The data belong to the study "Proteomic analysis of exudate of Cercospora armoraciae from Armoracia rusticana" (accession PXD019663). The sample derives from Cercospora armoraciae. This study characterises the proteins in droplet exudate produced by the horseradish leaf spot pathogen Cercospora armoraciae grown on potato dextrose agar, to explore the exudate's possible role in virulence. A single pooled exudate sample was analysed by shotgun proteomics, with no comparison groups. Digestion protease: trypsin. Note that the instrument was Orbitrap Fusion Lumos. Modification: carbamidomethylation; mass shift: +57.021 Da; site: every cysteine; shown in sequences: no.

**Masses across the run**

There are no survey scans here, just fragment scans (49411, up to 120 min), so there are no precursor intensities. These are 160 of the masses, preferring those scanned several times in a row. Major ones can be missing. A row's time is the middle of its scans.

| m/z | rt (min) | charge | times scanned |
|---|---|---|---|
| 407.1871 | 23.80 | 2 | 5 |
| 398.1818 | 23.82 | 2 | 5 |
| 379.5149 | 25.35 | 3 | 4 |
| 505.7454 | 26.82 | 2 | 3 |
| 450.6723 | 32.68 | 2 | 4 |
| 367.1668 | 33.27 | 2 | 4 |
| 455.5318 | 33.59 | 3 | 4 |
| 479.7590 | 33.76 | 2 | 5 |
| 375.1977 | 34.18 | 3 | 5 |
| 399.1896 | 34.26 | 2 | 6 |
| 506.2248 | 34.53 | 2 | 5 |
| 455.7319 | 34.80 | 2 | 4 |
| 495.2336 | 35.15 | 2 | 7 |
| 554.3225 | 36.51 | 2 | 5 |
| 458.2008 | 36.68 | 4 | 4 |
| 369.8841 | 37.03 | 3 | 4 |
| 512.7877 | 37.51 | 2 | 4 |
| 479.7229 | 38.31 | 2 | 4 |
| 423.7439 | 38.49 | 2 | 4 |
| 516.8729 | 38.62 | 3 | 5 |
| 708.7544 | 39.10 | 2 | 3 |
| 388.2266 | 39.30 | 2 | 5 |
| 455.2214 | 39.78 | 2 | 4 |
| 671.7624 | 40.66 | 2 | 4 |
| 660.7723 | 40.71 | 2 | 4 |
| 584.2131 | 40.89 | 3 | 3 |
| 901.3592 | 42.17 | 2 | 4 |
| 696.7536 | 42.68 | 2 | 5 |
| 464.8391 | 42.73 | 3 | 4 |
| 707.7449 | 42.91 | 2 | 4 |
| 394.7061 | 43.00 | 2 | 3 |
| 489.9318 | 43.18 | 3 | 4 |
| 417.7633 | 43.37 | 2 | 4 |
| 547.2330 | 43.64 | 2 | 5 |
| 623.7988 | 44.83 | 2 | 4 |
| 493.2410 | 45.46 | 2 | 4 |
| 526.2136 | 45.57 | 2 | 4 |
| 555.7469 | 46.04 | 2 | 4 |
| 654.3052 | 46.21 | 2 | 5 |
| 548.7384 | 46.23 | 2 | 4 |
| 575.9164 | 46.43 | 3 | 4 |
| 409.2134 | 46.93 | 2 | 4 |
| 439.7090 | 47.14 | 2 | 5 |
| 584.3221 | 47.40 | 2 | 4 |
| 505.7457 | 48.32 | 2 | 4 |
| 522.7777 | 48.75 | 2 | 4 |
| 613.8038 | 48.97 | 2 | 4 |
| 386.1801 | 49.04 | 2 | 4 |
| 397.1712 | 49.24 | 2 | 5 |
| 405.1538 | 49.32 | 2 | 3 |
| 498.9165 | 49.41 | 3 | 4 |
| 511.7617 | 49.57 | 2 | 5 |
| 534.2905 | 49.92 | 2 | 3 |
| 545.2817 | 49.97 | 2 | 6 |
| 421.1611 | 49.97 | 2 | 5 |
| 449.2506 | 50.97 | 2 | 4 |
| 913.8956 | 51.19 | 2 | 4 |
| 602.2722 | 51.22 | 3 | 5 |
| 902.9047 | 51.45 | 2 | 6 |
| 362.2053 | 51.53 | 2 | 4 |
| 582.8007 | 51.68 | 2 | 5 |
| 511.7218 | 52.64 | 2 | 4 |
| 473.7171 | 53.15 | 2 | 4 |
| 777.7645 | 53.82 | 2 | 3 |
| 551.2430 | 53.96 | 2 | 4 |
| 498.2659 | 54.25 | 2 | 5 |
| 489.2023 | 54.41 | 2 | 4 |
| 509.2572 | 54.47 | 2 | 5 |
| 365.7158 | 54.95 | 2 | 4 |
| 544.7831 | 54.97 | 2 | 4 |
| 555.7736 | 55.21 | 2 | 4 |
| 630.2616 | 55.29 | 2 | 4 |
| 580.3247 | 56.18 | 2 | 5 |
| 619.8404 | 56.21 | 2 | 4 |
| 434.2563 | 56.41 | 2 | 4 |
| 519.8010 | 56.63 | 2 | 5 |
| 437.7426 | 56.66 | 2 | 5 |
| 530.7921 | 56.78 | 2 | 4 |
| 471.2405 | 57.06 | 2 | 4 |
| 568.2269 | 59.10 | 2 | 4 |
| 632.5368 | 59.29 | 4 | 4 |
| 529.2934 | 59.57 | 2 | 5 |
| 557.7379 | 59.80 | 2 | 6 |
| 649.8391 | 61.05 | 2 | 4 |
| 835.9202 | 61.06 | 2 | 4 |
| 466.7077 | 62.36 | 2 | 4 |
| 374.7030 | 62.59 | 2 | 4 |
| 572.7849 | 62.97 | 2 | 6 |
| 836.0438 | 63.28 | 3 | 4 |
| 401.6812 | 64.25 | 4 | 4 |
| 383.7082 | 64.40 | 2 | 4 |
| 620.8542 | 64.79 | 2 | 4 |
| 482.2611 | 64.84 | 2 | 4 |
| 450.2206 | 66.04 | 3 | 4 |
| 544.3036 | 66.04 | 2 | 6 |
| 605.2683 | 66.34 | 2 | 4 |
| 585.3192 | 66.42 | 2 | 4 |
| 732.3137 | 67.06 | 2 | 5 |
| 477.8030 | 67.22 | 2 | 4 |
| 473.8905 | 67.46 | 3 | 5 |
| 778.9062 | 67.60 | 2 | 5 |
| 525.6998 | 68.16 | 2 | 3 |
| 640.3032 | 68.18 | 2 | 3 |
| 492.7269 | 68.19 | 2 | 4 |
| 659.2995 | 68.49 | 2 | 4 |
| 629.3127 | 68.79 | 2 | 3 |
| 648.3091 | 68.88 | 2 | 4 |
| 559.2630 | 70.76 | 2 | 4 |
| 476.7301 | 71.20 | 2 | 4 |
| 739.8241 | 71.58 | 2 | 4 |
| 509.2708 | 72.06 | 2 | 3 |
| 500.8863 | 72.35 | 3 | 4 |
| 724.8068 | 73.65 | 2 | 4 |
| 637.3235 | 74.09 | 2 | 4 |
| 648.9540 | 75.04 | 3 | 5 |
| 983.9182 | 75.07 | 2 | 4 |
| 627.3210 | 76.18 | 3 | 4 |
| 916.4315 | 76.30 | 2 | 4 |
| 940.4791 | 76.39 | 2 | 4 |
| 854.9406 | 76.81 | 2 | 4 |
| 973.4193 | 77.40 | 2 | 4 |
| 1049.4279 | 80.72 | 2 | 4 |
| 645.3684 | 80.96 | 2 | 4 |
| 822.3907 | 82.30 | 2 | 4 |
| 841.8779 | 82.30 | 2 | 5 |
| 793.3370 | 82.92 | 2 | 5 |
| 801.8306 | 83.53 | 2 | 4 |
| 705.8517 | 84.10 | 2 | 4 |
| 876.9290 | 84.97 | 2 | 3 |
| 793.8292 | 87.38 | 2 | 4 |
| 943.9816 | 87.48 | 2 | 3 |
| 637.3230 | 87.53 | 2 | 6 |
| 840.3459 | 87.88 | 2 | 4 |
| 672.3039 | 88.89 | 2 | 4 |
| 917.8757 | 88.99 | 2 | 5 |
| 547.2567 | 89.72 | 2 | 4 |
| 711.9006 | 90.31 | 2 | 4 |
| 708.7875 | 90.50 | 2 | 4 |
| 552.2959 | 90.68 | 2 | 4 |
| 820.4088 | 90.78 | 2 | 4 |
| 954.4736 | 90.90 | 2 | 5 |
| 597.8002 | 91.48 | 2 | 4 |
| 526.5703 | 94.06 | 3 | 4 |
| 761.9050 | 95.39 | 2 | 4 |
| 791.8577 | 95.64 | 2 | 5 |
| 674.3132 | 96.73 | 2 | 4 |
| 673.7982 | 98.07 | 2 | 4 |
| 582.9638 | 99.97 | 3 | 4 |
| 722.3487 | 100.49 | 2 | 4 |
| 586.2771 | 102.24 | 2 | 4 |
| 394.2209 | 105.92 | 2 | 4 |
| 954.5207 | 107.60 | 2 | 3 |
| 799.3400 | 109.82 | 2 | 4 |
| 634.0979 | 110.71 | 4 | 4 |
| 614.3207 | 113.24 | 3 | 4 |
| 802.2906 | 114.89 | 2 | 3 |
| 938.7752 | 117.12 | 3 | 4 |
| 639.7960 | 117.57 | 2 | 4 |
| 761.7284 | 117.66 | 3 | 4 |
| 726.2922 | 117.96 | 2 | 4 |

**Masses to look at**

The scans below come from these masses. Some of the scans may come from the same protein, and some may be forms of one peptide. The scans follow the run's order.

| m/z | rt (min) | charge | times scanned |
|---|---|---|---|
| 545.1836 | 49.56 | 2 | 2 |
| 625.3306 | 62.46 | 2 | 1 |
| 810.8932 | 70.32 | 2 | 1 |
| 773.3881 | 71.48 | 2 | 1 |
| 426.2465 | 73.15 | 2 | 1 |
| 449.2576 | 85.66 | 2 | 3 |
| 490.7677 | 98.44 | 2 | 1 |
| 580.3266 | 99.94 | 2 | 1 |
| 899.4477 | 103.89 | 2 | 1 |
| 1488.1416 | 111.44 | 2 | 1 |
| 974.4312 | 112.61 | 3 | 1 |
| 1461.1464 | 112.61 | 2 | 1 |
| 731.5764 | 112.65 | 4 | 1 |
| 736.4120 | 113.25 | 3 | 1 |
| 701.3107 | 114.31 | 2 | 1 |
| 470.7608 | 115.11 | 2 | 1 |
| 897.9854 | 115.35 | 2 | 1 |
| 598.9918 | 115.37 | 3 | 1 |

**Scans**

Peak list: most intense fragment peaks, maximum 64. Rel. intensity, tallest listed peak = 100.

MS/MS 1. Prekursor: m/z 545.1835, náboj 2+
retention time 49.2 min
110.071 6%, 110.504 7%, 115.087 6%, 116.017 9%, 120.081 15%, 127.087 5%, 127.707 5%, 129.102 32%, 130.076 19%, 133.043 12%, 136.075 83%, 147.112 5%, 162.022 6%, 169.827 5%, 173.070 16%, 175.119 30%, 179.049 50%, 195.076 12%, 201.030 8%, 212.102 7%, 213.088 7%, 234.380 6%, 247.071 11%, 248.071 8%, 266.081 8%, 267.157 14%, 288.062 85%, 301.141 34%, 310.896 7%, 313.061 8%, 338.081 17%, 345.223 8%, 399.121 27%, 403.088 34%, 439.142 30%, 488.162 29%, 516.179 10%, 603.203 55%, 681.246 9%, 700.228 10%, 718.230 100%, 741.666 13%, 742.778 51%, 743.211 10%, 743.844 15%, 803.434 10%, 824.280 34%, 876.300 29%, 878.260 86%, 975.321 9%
Top hit: NPCDSLDSC with a sodium ion in place of a proton (+21.982 Da) (unlocalised) [fairly high, 90%]
Source protein: Uncharacterized protein (CKM354_000837000, A0A9P3CT11, Cercospora kikuchii)
Assignments: 718.230: y6+, 878.260: y7+, 603.203: y5+, 179.049: y1+, 403.088: y3+, 824.280: b7+, 133.043: imm. C(cam), 195.076: b2-NH3+, 700.228: y6-H2O+, 516.179: y4+, 975.321: y8+, 248.071: y2-H2O+, 266.081: y2+, 212.102: b2+

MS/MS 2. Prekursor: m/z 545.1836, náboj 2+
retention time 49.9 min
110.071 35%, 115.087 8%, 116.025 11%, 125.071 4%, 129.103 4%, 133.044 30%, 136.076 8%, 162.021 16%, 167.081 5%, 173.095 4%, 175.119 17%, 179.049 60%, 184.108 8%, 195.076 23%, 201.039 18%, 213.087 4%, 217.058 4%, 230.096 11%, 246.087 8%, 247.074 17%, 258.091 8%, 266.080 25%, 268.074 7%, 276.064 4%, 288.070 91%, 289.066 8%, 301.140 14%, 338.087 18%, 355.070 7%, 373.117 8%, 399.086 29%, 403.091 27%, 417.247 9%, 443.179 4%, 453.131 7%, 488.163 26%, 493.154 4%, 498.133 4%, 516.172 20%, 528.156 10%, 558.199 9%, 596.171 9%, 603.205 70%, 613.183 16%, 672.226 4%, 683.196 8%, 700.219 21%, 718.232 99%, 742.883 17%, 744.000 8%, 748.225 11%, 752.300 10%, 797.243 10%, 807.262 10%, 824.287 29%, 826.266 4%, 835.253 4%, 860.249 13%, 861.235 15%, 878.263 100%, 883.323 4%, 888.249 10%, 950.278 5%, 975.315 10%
The same precursor as scan 1. Shared peaks include scan 1's y1+, y2+, y3+, y4+, y5+, y6+, y7+ and y8+.
Top hit: NPCDSLDSC + a sodium ion in place of a proton (+21.982 Da) (site open) [fairly high, 90%]
Source protein: Uncharacterized protein (CKM354_000837000, A0A9P3CT11, Cercospora kikuchii)
Assignments: 878.263: y7+, 718.232: y6+, 603.205: y5+, 179.049: y1+, 133.044: imm. C(cam), 824.287: b7+, 403.091: y3+, 266.080: y2+, 195.076: b2-NH3+, 700.219: y6-H2O+, 516.172: y4+, 860.249: y7-H2O+, 230.096: internal PC-CO, 975.315: y8+, 807.262: b7-NH3+, 184.108: a2+, 373.117: internal PCD, 258.091: internal PC, 276.064: internal CD

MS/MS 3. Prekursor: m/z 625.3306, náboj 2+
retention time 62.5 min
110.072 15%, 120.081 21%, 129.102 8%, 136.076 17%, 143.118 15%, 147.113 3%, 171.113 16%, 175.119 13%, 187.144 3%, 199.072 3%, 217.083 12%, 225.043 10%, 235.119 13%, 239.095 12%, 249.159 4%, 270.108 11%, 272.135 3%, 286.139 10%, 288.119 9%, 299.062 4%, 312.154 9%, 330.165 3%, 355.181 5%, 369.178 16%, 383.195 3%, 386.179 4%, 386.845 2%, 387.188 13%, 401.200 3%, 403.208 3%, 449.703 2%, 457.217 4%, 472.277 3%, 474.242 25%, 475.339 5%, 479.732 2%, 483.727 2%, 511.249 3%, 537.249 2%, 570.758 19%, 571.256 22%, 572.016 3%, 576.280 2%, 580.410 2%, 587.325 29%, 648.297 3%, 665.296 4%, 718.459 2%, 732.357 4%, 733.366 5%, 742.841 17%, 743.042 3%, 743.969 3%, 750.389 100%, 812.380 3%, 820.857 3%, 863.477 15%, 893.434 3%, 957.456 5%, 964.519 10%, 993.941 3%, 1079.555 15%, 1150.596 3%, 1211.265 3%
Top hit: VADTIYIANNR [high, 99%]
Source protein: GPI-anchored cell wall organization protein Ecm33 (CKM354_000745300, A0A9P3FIT7, Cercospora kikuchii)
Assignments: 750.389: y6+, 587.325: y5+, 474.242: y4+, 136.076: imm. Y, 171.113: b2+, 369.178: b4-H2O+, 143.118: a2+, 863.477: y7+, 1079.555: y9+, 387.188: b4+, 175.119: y1+, 217.083: internal DT, 270.108: internal ADT-H2O, 964.519: y8+, 286.139: b3+, 312.154: internal DTI-H2O, 288.119: internal ADT, 733.366: y6-NH3+, 457.217: y4-NH3+, 386.179: y3-NH3+, 1150.596: y10+, 272.135: y2-NH3+, 403.208: y3+, 330.165: internal DTI, 199.072: internal DT-H2O

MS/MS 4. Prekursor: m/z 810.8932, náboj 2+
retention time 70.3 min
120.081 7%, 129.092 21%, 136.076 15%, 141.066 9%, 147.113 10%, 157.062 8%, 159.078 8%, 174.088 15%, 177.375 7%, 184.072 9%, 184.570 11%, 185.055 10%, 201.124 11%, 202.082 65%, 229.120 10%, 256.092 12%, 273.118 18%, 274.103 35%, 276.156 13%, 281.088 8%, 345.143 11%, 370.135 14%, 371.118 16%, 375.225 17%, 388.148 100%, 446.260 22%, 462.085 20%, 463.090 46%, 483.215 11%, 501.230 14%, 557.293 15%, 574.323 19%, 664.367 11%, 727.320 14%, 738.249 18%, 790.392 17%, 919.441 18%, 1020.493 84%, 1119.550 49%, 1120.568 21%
Top hit: NSADLVTETDQAVEK as its M+1 isotope [high, 99%]
Source protein: Inositol-1-monophosphatase (CKM354_000119400, A0A9P3F8H5, Cercospora kikuchii)
Assignments: 388.148: b4+, 1020.493: y9+, 202.082: b2+, 1119.550: y10+, 274.103: internal SAD, 446.260: y4+, 574.323: y5+, 273.118: b3+, 919.441: y8+, 790.392: y7+, 375.225: y3+, 371.118: b4-NH3+, 557.293: y5-NH3+, 174.088: a2+, 501.230: b5+, 370.135: b4-H2O+, 276.156: y2+, 256.092: b3-NH3+, 345.143: internal TDQ, 201.124: internal VT, 483.215: b5-H2O+, 147.113: y1+, 229.120: internal DL, 185.055: b2-NH3+, 141.066: internal SA-H2O, 184.072: b2-H2O+, 159.078: internal SA

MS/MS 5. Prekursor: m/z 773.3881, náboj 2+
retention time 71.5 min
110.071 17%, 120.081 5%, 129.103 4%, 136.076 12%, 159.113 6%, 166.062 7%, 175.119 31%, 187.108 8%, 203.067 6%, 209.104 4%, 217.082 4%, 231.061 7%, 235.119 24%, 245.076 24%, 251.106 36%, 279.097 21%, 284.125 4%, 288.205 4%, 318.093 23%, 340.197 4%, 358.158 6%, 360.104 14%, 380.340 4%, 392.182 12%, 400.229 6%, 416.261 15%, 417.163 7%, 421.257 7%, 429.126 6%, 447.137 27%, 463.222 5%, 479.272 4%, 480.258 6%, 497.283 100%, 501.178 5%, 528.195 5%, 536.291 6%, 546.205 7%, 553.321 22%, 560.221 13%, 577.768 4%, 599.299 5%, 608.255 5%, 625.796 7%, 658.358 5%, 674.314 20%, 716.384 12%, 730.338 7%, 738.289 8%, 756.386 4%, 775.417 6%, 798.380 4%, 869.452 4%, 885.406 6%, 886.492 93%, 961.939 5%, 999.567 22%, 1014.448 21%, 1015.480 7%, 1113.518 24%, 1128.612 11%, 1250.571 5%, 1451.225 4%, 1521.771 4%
Top hit: VSDDEIIGYHQLR as its M+1 isotope [high, 99%]
Source protein: Scytalone dehydratase-like domain-containing protein (CKM354_000607700, A0A9P3CQX5, Cercospora kikuchii)
Assignments: 886.492: y7+, 175.119: y1+, 447.137: internal SDDE, 318.093: internal SDD, 553.321: y4+, 999.567: y8+, 110.071: imm. H, 416.261: y3+, 360.104: internal DDE, 716.384: y5+, 136.076: imm. Y, 1128.612: y9+, 187.108: b2+, 417.163: b4+, 546.205: b5+, 536.291: y4-NH3+, 159.113: a2+, 528.195: b5-H2O+, 284.125: b3-H2O+, 288.205: y2+, 756.386: y6-NH3+

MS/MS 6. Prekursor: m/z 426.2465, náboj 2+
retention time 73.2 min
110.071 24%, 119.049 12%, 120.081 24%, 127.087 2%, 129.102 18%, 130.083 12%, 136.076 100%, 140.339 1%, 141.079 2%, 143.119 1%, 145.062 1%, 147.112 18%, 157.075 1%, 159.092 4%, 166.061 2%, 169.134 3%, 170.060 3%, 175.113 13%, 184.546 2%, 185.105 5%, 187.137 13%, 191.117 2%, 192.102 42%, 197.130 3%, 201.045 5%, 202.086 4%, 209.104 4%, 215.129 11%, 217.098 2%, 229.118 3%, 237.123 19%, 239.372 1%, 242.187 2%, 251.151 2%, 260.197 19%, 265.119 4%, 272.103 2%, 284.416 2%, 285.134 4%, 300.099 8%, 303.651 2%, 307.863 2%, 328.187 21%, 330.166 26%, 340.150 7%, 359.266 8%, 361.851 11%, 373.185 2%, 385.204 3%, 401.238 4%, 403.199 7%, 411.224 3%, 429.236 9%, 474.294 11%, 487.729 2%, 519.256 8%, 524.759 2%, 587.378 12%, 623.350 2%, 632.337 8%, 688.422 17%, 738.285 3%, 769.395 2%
Top hit: YTLDVIK [high, 99%]
Source protein: Hypotheticalsprotein (CB0940_06065, A0A2G5HXJ2, Cercospora beticola)
Assignments: 136.076: imm. Y, 330.166: internal TLD, 328.187: internal LDV, 237.123: a2+, 260.197: y2+, 147.112: y1+, 129.102: y1-H2O+, 688.422: y6+, 587.378: y5+, 474.294: y4+, 429.236: internal TLDV, 359.266: y3+, 265.119: b2+, 242.187: y2-H2O+

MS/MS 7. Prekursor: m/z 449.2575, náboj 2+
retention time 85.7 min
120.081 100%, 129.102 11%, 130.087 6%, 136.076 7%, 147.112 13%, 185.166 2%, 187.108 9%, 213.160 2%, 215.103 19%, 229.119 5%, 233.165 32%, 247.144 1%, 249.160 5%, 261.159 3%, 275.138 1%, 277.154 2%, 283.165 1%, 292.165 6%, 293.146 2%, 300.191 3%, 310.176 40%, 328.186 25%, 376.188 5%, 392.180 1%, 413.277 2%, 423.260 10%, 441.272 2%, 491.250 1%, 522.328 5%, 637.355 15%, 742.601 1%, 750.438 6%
Top hit: FLDVIYK [high, 99%]
Source protein: Uncharacterized protein (CKM354_000837000, A0A9P3CT11, Cercospora kikuchii)
Assignments: 120.081: imm. F, 310.176: y2+, 233.165: a2+, 328.186: internal LDV, 215.103: internal DV, 637.355: y5+, 147.112: y1+, 129.102: y1-H2O+, 423.260: y3+, 187.108: internal DV-CO, 136.076: imm. Y, 750.438: y6+, 292.165: y2-H2O+, 130.087: y1-NH3+, 522.328: y4+, 376.188: b3+, 249.160: internal IY-CO, 229.119: internal LD, 261.159: b2+, 277.154: internal IY, 441.272: internal LDVI, 213.160: internal VI, 293.146: y2-NH3+, 185.166: internal VI-CO, 491.250: internal DVIY

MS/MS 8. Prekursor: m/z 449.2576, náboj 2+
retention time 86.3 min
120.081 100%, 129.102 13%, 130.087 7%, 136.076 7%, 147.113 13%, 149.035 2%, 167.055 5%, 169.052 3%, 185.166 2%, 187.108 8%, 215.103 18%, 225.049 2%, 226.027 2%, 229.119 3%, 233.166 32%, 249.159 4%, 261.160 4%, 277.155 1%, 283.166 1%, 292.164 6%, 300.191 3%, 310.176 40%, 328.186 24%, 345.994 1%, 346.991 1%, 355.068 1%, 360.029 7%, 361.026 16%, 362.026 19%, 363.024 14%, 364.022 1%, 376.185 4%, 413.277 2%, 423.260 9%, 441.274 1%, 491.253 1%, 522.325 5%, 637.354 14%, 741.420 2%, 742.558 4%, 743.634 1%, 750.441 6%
The same precursor as scan 7. Shared peaks include scan 7's b2+, b3+, y1+, y2+, y3+, y4+, y5+ and y6+.
Top hit: FLDVIYK [high, 99%]
Source protein: Uncharacterized protein (CKM354_000837000, A0A9P3CT11, Cercospora kikuchii)
Assignments: 120.081: imm. F, 310.176: y2+, 233.166: a2+, 328.186: internal LDV, 215.103: internal DV, 637.354: y5+, 129.102: y1-H2O+, 147.113: y1+, 423.260: y3+, 187.108: internal DV-CO, 136.076: imm. Y, 130.087: y1-NH3+, 750.441: y6+, 292.164: y2-H2O+, 522.325: y4+, 249.159: internal IY-CO, 376.185: b3+, 261.160: b2+, 229.119: internal LD, 441.274: internal LDVI, 277.155: internal IY, 491.253: internal DVIY

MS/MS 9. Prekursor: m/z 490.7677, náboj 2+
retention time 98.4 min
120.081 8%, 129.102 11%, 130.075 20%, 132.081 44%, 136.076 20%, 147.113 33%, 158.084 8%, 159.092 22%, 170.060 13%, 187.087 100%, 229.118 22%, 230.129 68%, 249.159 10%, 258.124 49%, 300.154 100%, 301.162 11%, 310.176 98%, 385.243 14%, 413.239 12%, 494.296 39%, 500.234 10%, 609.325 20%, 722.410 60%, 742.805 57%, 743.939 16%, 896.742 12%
Top hit: AWLDAIYK as its M+1 isotope [high, 99%]
Source protein: Carboxymuconolactone decarboxylase-like domain-containing protein (CKM354_000725500, A0A9P3CKT7, Cercospora kikuchii)
Assignments: 300.154: internal LDA, 310.176: y2+, 230.129: a2+, 722.410: y6+, 258.124: b2+, 494.296: y4+, 147.113: y1+, 159.092: imm. W, 229.118: internal LD, 136.076: imm. Y, 609.325: y5+, 413.239: internal LDAI, 129.102: y1-H2O+

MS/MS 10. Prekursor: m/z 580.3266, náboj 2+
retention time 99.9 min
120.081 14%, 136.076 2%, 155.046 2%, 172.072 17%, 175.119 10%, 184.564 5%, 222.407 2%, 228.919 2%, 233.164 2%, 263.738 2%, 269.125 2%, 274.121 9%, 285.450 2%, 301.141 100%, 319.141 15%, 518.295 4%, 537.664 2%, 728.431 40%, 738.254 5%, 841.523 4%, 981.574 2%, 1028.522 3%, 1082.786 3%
Top hit: GNFLPITLER [high, 99%]
Source protein: Aspartyl aminopeptidase (CKM354_001044900, A0A9P3FHA9, Cercospora kikuchii)
Assignments: 728.431: y6+, 172.072: b2+, 319.141: b3+, 120.081: imm. F, 175.119: y1+, 841.523: y7+, 518.295: y4+, 155.046: b2-NH3+

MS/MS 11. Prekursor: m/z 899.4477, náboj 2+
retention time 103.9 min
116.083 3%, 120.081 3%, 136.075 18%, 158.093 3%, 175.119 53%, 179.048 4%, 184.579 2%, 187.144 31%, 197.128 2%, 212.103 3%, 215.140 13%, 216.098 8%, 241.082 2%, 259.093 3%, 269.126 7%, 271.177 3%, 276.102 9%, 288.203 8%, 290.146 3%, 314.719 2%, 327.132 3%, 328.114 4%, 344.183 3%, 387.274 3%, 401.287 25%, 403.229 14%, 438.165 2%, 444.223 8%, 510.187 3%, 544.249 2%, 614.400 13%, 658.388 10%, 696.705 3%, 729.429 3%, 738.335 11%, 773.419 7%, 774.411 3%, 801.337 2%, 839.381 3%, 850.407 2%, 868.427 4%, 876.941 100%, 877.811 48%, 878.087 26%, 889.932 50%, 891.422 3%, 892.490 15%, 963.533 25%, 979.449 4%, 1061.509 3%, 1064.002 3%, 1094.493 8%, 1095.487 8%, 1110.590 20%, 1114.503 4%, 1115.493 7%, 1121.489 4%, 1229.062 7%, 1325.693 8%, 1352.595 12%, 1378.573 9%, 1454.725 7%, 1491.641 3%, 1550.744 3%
Top hit: TIEESQFAYDNLVIR [fairly high, 90%]
Source protein: Carboxylic ester hydrolase (CKM354_000659000, A0A9P3CPE3, Cercospora kikuchii)
Assignments: 175.119: y1+, 187.144: a2+, 963.533: y8+, 1110.590: y9+, 136.075: imm. Y, 892.490: y7+, 614.400: y5+, 215.140: b2+, 288.203: y2+, 1325.693: y11+, 1454.725: y12+, 729.429: y6+, 158.093: y1-NH3+, 120.081: imm. F, 387.274: y3+, 344.183: b3+, 271.177: y2-NH3+, 197.128: b2-H2O+

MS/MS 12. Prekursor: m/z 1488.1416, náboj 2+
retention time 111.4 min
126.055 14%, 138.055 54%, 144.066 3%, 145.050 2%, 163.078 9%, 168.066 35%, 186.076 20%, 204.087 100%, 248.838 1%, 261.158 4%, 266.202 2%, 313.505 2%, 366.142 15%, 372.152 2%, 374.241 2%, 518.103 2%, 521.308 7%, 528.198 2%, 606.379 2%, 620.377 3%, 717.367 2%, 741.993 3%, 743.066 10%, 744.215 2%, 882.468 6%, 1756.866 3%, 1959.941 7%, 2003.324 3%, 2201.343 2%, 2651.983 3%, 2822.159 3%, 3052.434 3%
Top hit: no reliable match

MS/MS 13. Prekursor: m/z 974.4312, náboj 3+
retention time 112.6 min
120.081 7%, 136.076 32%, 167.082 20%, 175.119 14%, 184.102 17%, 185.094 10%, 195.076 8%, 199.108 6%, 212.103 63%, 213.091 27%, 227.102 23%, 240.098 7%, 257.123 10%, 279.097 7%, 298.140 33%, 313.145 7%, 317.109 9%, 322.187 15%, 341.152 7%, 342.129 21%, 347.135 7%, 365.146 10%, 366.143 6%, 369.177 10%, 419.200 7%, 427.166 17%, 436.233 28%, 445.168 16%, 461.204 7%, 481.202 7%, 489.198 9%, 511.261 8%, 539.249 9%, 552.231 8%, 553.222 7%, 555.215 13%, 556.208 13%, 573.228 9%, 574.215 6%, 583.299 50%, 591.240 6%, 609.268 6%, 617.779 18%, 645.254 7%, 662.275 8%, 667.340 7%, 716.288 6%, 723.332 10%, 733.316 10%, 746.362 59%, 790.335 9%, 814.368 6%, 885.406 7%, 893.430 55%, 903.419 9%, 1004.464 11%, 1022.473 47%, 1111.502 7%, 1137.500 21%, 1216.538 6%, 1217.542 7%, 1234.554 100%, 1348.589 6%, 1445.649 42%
Top hit: YSNPEAAGLQQGSGDPNPDEFYFNFR as its M+1 isotope [fairly high, 90%]
Source protein: Uncharacterized protein (CKM354_000837000, A0A9P3CT11, Cercospora kikuchii)
Assignments: 1234.554: y9+, 212.103: internal NP, 746.362: y5+, 893.430: y6+, 583.299: y4+, 1022.473: y7+, 1445.649: y11+, 298.140: internal PEA, 136.076: imm. Y, 436.233: y3+, 227.102: internal PE, 342.129: internal PDE, 1137.500: y8+, 617.779: y9++, 445.168: b4-NH3+, 322.187: y2+, 175.119: y1+, 1004.464: y7-H2O+, 733.316: b7+, 365.146: b3+, 723.332: y11++, 369.177: internal PEAA, 257.123: internal QQ, 573.228: b5-H2O+, 489.198: internal PDEF, 317.109: internal GSGD, 903.419: b9+, 790.335: b8+, 662.275: b6+, 347.135: b3-H2O+, 419.200: y3-NH3+, 553.222: internal PNPDE, 645.254: b6-NH3+, 120.081: imm. F, 885.406: b9-H2O+, 1348.589: y10+, 716.288: b7-NH3+, 591.240: b5+, 199.108: internal PE-CO, 574.215: b5-NH3+, 609.268: y9-NH3++

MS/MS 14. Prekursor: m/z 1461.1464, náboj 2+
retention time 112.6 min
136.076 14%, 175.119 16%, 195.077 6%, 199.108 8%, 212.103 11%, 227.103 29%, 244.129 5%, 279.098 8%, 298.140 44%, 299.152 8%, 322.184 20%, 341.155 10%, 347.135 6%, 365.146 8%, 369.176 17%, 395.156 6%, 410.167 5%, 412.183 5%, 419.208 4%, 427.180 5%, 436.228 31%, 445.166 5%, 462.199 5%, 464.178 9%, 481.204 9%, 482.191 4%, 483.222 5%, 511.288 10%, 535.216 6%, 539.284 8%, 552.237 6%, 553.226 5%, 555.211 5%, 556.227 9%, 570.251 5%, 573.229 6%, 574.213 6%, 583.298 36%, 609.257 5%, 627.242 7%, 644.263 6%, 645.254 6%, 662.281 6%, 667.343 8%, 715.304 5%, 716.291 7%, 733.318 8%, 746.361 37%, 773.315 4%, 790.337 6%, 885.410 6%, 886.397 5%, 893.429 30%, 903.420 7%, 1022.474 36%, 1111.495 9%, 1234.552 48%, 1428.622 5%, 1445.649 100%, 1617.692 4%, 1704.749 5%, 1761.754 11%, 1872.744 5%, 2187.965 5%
Top hit: YSNPEAAGLQQGSGDPNPDEFYFNFR as its M+1 isotope [high, 99%]
Source protein: Uncharacterized protein (CKM354_000837000, A0A9P3CT11, Cercospora kikuchii)
Assignments: 1445.649: y11+, 1234.552: y9+, 298.140: internal PEA, 746.361: y5+, 583.298: y4+, 1022.474: y7+, 436.228: y3+, 893.429: y6+, 227.103: internal PE, 322.184: y2+, 369.176: internal PEAA, 175.119: y1+, 136.076: imm. Y, 1761.754: y15+, 212.103: internal NP, 365.146: b3+, 539.284: internal PEAAGL, 199.108: internal PE-CO, 733.318: b7+, 903.420: b9+, 716.291: b7-NH3+, 347.135: b3-H2O+, 790.337: b8+, 662.281: b6+, 573.229: b5-H2O+, 574.213: b5-NH3+, 644.263: b6-H2O+, 645.254: b6-NH3+, 885.410: b9-H2O+, 886.397: b9-NH3+, 553.226: internal PNPDE, 1428.622: y11-NH3+, 462.199: b4+, 2187.965: y19+, 715.304: b7-H2O+, 412.183: internal NPEA, 555.211: internal DEFY, 419.208: y3-NH3+, 1617.692: y13+, 773.315: b8-NH3+

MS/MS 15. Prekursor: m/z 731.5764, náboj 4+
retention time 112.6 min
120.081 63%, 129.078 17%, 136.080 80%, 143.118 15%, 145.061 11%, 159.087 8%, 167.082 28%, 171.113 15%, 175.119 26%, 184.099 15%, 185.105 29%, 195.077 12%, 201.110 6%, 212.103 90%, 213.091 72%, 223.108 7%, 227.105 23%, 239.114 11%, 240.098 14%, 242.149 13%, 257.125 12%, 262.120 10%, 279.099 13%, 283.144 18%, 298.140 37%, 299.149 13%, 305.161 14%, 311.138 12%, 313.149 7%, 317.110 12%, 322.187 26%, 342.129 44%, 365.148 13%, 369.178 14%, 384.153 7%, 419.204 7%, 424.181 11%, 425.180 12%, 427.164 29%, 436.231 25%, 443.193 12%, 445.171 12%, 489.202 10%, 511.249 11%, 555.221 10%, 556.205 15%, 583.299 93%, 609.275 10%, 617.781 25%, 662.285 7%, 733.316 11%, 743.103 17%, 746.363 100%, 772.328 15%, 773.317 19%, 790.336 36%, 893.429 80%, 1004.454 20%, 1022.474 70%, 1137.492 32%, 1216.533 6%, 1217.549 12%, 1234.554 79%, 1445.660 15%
Top hit: YSNPEAAGLQQGSGDPNPDEFYFNFR as its M+3 isotope [fairly high, 85%]; YSNPEAAGLQQ[Deamidated]GSGDPNPDEFYFNFR as its M+2 isotope [very low, 5%]; YSNPEAAGLQ[Deamidated]QGSGDPNPDEFYFNFR as its M+2 isotope [very low, 5%]
Source protein: Uncharacterized protein (CKM354_000837000, A0A9P3CT11, Cercospora kikuchii)
Assignments for the leading candidate: 746.363: y5+, 583.299: y4+, 212.103: internal NP, 893.429: y6+, 1234.554: y9+, 1022.474: y7+, 120.081: imm. F, 342.129: internal PDE, 298.140: internal PEA, 790.336: b8+, 1137.492: y8+, 175.119: y1+, 322.187: y2+, 617.781: y9++, 436.231: y3+, 227.105: internal PE, 773.317: b8-NH3+, 283.144: internal FY-CO, 1445.660: y11+, 143.118: internal GL-CO, 171.113: internal GL, 772.328: b8-H2O+, 369.178: internal PEAA, 305.161: y2-NH3+, 242.149: internal LQ, 365.148: b3+, 317.110: internal GSGD, 445.171: b4-NH3+, 425.180: internal YFN, 257.125: internal QQ, 311.138: internal FY, 145.061: internal GS, 424.181: internal DPNP, 733.316: b7+, 489.202: internal PDEF, 262.120: internal FN, 419.204: y3-NH3+, 223.108: a2+, 662.285: b6+, 384.153: internal GDPN, 1216.533: y9-H2O+

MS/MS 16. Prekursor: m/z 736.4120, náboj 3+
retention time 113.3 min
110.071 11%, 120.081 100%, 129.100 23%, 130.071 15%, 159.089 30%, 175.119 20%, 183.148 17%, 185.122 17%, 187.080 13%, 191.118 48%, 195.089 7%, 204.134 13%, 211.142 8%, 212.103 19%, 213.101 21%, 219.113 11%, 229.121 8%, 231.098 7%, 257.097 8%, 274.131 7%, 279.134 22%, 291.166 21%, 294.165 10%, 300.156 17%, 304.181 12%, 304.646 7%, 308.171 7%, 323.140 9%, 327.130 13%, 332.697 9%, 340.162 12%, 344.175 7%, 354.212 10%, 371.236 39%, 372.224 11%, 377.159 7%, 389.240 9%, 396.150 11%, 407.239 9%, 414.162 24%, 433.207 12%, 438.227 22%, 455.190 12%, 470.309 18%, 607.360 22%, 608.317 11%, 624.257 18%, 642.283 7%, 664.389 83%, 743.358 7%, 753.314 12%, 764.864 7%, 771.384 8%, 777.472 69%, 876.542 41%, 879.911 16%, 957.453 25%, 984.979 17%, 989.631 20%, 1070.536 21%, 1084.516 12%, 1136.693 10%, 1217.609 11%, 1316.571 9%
Top hit: DAIADKEVDLFLVIGHVPVR as its M+1 isotope [high, 99%]
Source protein: Hypotheticalsprotein (CB0940_06065, A0A2G5HXJ2, Cercospora beticola)
Assignments: 120.081: imm. F, 664.389: y6+, 777.472: y7+, 876.542: y8+, 371.236: y3+, 957.453: b9+, 607.360: y5+, 1070.536: b10+, 989.631: y9+, 175.119: y1+, 470.309: y4+, 300.156: b3+, 110.071: imm. H, 1217.609: b11+, 354.212: y3-NH3+, 1136.693: y10+, 389.240: y7++, 407.239: internal VIGH, 332.697: y6++, 308.171: internal IGH, 743.358: b7+, 195.089: internal GH

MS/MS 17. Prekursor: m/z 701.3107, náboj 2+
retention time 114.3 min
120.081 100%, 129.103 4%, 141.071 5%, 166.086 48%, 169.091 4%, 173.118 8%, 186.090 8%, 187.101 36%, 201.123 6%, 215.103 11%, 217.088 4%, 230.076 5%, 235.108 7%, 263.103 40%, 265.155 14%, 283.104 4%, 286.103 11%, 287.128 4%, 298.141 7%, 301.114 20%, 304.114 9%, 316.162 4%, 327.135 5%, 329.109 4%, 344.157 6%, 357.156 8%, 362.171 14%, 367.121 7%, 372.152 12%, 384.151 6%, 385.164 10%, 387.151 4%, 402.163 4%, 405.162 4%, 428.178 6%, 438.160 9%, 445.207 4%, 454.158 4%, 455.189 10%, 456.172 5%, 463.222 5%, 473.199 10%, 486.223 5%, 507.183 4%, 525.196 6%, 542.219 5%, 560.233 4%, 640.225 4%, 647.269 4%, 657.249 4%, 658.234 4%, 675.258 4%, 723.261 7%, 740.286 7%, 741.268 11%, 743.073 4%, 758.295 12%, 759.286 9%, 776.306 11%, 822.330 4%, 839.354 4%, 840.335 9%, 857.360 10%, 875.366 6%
Top hit: ADNATSDTVFDVF [high, 99%]
Source protein: Uncharacterized protein (CKM354_000837000, A0A9P3CT11, Cercospora kikuchii)
Assignments: 120.081: imm. F, 166.086: y1+, 263.103: internal FD, 301.114: b3+, 265.155: y2+, 362.171: y3-H2O+, 372.152: b4+, 758.295: b8-H2O+, 776.306: b8+, 215.103: internal DV, 286.103: internal TSD-H2O, 857.360: b9-H2O+, 473.199: b5+, 455.189: b5-H2O+, 759.286: b8-NH3+, 304.114: internal TSD, 235.108: internal FD-CO, 201.123: internal TV, 344.157: a4+, 875.366: b9+, 456.172: b5-NH3+, 230.076: internal DN, 542.219: b6-H2O+, 463.222: internal DTVF, 283.104: b3-H2O+, 405.162: internal TSDT, 560.233: b6+, 402.163: internal DNAT, 675.258: b7+, 658.234: b7-NH3+, 657.249: b7-H2O+, 445.207: a5+

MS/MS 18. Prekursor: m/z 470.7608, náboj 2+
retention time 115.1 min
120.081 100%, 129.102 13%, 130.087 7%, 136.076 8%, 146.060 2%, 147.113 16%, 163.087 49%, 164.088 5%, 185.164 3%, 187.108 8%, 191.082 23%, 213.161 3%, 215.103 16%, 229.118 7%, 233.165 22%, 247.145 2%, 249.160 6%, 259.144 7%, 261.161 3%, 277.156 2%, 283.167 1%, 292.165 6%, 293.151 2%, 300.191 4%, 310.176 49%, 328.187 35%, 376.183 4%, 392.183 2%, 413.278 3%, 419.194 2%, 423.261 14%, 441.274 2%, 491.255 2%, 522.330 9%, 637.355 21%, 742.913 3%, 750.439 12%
Relative to scan 8, the neutral mass is about 43.01 Da heavier. Recurring here: that scan's y1+, y2+, y3+, y4+, y5+ and y6+. Shifted by that mass: that scan's b3+ to 419.194.
Top hit: [Carbamyl]-FLDVIYK [fairly high, 90%]
Source protein: Uncharacterized protein (CKM354_000837000, A0A9P3CT11, Cercospora kikuchii)
Assignments: 120.081: imm. F, 163.087: a1+, 310.176: y2+, 328.187: internal LDV, 191.082: b1+, 637.355: y5+, 147.113: y1+, 215.103: internal DV, 423.261: y3+, 129.102: y1-H2O+, 750.439: y6+, 522.330: y4+, 136.076: imm. Y, 187.108: internal DV-CO, 130.087: y1-NH3+, 229.118: internal LD, 292.165: y2-H2O+, 249.160: internal IY-CO, 164.088: a1+ M+1, 185.164: internal VI-CO, 213.161: internal VI, 277.156: internal IY, 419.194: b3+, 441.274: internal LDVI, 293.151: y2-NH3+

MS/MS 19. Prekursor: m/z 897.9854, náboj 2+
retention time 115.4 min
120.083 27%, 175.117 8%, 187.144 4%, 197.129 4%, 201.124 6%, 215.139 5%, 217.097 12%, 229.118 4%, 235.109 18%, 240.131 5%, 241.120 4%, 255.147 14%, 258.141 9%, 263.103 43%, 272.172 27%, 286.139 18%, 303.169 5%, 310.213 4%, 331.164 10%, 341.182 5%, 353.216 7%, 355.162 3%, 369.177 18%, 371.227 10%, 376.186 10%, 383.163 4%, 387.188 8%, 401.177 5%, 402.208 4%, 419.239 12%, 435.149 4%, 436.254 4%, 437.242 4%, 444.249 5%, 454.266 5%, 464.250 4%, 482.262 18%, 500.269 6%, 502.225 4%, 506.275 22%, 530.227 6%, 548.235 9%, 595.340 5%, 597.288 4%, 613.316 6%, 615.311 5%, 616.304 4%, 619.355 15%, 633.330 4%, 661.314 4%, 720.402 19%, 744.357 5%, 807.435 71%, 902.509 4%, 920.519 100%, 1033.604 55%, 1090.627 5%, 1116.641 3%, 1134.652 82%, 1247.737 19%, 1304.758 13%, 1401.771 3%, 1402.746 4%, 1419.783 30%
Top hit: FDLN[Deamidated]GLTILSTLSFPR [high, 99%]
Source protein: GPI-anchored cell wall organization protein Ecm33 (CKM354_000745300, A0A9P3FIT7, Cercospora kikuchii)
Assignments: 920.519: y8+, 1134.652: y10+, 807.435: y7+, 1033.604: y9+, 263.103: b2+, 1419.783: y13+, 272.172: y2+, 120.083: imm. F, 506.275: y4+, 720.402: y6+, 1247.737: y11+, 235.109: a2+, 286.139: internal LN[Deamidated]G, 619.355: y5+, 255.147: y2-NH3+, 1304.758: y12+, 419.239: y3+, 376.186: b3+, 548.235: b5+, 387.188: internal N[Deamidated]GLT, 175.117: y1+, 201.124: internal LS, 530.227: b5-H2O+, 215.139: internal LT, 744.357: b7-H2O+, 1402.746: y13-NH3+, 229.118: internal DL, 902.509: y8-H2O+, 197.129: internal LT-H2O, 187.144: internal LT-CO, 661.314: b6+, 1401.771: y13-H2O+, 1116.641: y10-H2O+

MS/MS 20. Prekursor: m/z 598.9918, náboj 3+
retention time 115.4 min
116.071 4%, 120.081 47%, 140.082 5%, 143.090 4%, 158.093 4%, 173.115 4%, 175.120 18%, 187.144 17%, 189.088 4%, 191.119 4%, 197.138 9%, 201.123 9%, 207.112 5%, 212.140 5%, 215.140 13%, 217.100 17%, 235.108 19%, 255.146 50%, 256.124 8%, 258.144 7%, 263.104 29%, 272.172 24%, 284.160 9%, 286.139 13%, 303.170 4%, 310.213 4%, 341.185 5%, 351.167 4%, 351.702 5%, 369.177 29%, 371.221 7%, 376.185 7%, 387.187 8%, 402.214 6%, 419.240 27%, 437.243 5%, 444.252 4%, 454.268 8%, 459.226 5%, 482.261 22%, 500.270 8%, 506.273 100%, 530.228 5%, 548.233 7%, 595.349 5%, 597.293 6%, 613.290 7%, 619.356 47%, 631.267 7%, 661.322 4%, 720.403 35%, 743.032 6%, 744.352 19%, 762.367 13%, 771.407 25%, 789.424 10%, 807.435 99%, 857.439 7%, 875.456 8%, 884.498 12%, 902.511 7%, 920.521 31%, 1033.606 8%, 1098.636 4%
The same neutral mass as scan 19, at another charge and at about the same time. Shared peaks include scan 19's y2+, y3+, y4+, y5+, y6+, y7+, y8+ and y9+.
Top hit: FDLN[Deamidated]GLTILSTLSFPR [high, 98%]
Source protein: GPI-anchored cell wall organization protein Ecm33 (CKM354_000745300, A0A9P3FIT7, Cercospora kikuchii)
Assignments: 506.273: y4+, 807.435: y7+, 255.146: y2-NH3+, 619.356: y5+, 120.081: imm. F, 720.403: y6+, 920.521: y8+, 263.104: b2+, 419.240: y3+, 272.172: y2+, 744.352: b7-H2O+, 235.108: a2+, 175.120: y1+, 187.144: internal LT-CO, 215.140: internal LT, 286.139: internal LN[Deamidated]G, 762.367: b7+, 789.424: y7-H2O+, 201.123: internal LS, 875.456: b8+, 387.187: internal N[Deamidated]GLT, 1033.606: y9+, 376.185: b3+, 902.511: y8-H2O+, 548.233: b5+, 857.439: b8-H2O+, 402.214: y3-NH3+, 351.702: y6-H2O++, 530.228: b5-H2O+, 661.322: b6+, 158.093: y1-NH3+, 189.088: internal ST

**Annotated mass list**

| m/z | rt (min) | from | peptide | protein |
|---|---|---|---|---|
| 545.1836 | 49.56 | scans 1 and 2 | NPCDSLDSC and a sodium ion in place of a proton (+21.982 Da), position not fixed by the fragments | Uncharacterized protein (A0A9P3CT11) |
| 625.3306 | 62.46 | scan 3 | VADTIYIANNR | GPI-anchored cell wall organization protein Ecm33 (A0A9P3FIT7) |
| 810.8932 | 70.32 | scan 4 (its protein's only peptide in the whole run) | NSADLVTETDQAVEK as its M+1 isotope | Inositol-1-monophosphatase (A0A9P3F8H5) (rests on one peptide) |
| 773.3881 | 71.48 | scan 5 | VSDDEIIGYHQLR as its M+1 isotope | Scytalone dehydratase-like domain-containing protein (A0A9P3CQX5) |
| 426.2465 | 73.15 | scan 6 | YTLDVIK | Hypotheticalsprotein (A0A2G5HXJ2) |
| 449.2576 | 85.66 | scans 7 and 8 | FLDVIYK | Uncharacterized protein (A0A9P3CT11) |
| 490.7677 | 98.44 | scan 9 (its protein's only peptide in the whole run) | AWLDAIYK as its M+1 isotope | Carboxymuconolactone decarboxylase-like domain-containing protein (A0A9P3CKT7) (rests on one peptide) |
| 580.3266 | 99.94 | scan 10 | GNFLPITLER | Aspartyl aminopeptidase (A0A9P3FHA9) |
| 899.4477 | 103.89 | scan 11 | TIEESQFAYDNLVIR | Carboxylic ester hydrolase (A0A9P3CPE3) |
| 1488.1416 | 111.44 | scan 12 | unknown | - |
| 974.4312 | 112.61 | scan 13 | YSNPEAAGLQQGSGDPNPDEFYFNFR as its M+1 isotope | Uncharacterized protein (A0A9P3CT11) |
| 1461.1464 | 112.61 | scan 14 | YSNPEAAGLQQGSGDPNPDEFYFNFR as its M+1 isotope | Uncharacterized protein (A0A9P3CT11) |
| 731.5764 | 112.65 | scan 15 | YSNPEAAGLQQGSGDPNPDEFYFNFR as its M+3 isotope | Uncharacterized protein (A0A9P3CT11) |
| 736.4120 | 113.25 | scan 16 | DAIADKEVDLFLVIGHVPVR as its M+1 isotope | Hypotheticalsprotein (A0A2G5HXJ2) |
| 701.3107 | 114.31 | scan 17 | ADNATSDTVFDVF | Uncharacterized protein (A0A9P3CT11) |
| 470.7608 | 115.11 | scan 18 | [Carbamyl]-FLDVIYK | Uncharacterized protein (A0A9P3CT11) |
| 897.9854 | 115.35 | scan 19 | FDLN[Deamidated]GLTILSTLSFPR | GPI-anchored cell wall organization protein Ecm33 (A0A9P3FIT7) |
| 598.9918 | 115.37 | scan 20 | FDLN[Deamidated]GLTILSTLSFPR | GPI-anchored cell wall organization protein Ecm33 (A0A9P3FIT7) |

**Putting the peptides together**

- Scans 1, 2, 7, 8, 13, 14, 15, 17 and 18: 4 peptides of Uncharacterized protein (CKM354_000837000, A0A9P3CT11, Cercospora kikuchii). These scans cover residues 75-87, 95-127 and 158-166 of its 166 residues.
- Scans 3, 19 and 20: 2 peptides of GPI-anchored cell wall organization protein Ecm33 (CKM354_000745300, A0A9P3FIT7, Cercospora kikuchii). These scans cover residues 93-108 and 156-166 of its 392 residues.
- Scans 6 and 16: 2 peptides of Hypotheticalsprotein (CB0940_06065, A0A2G5HXJ2, Cercospora beticola). These scans cover residues 109-115 and 216-235 of its 616 residues.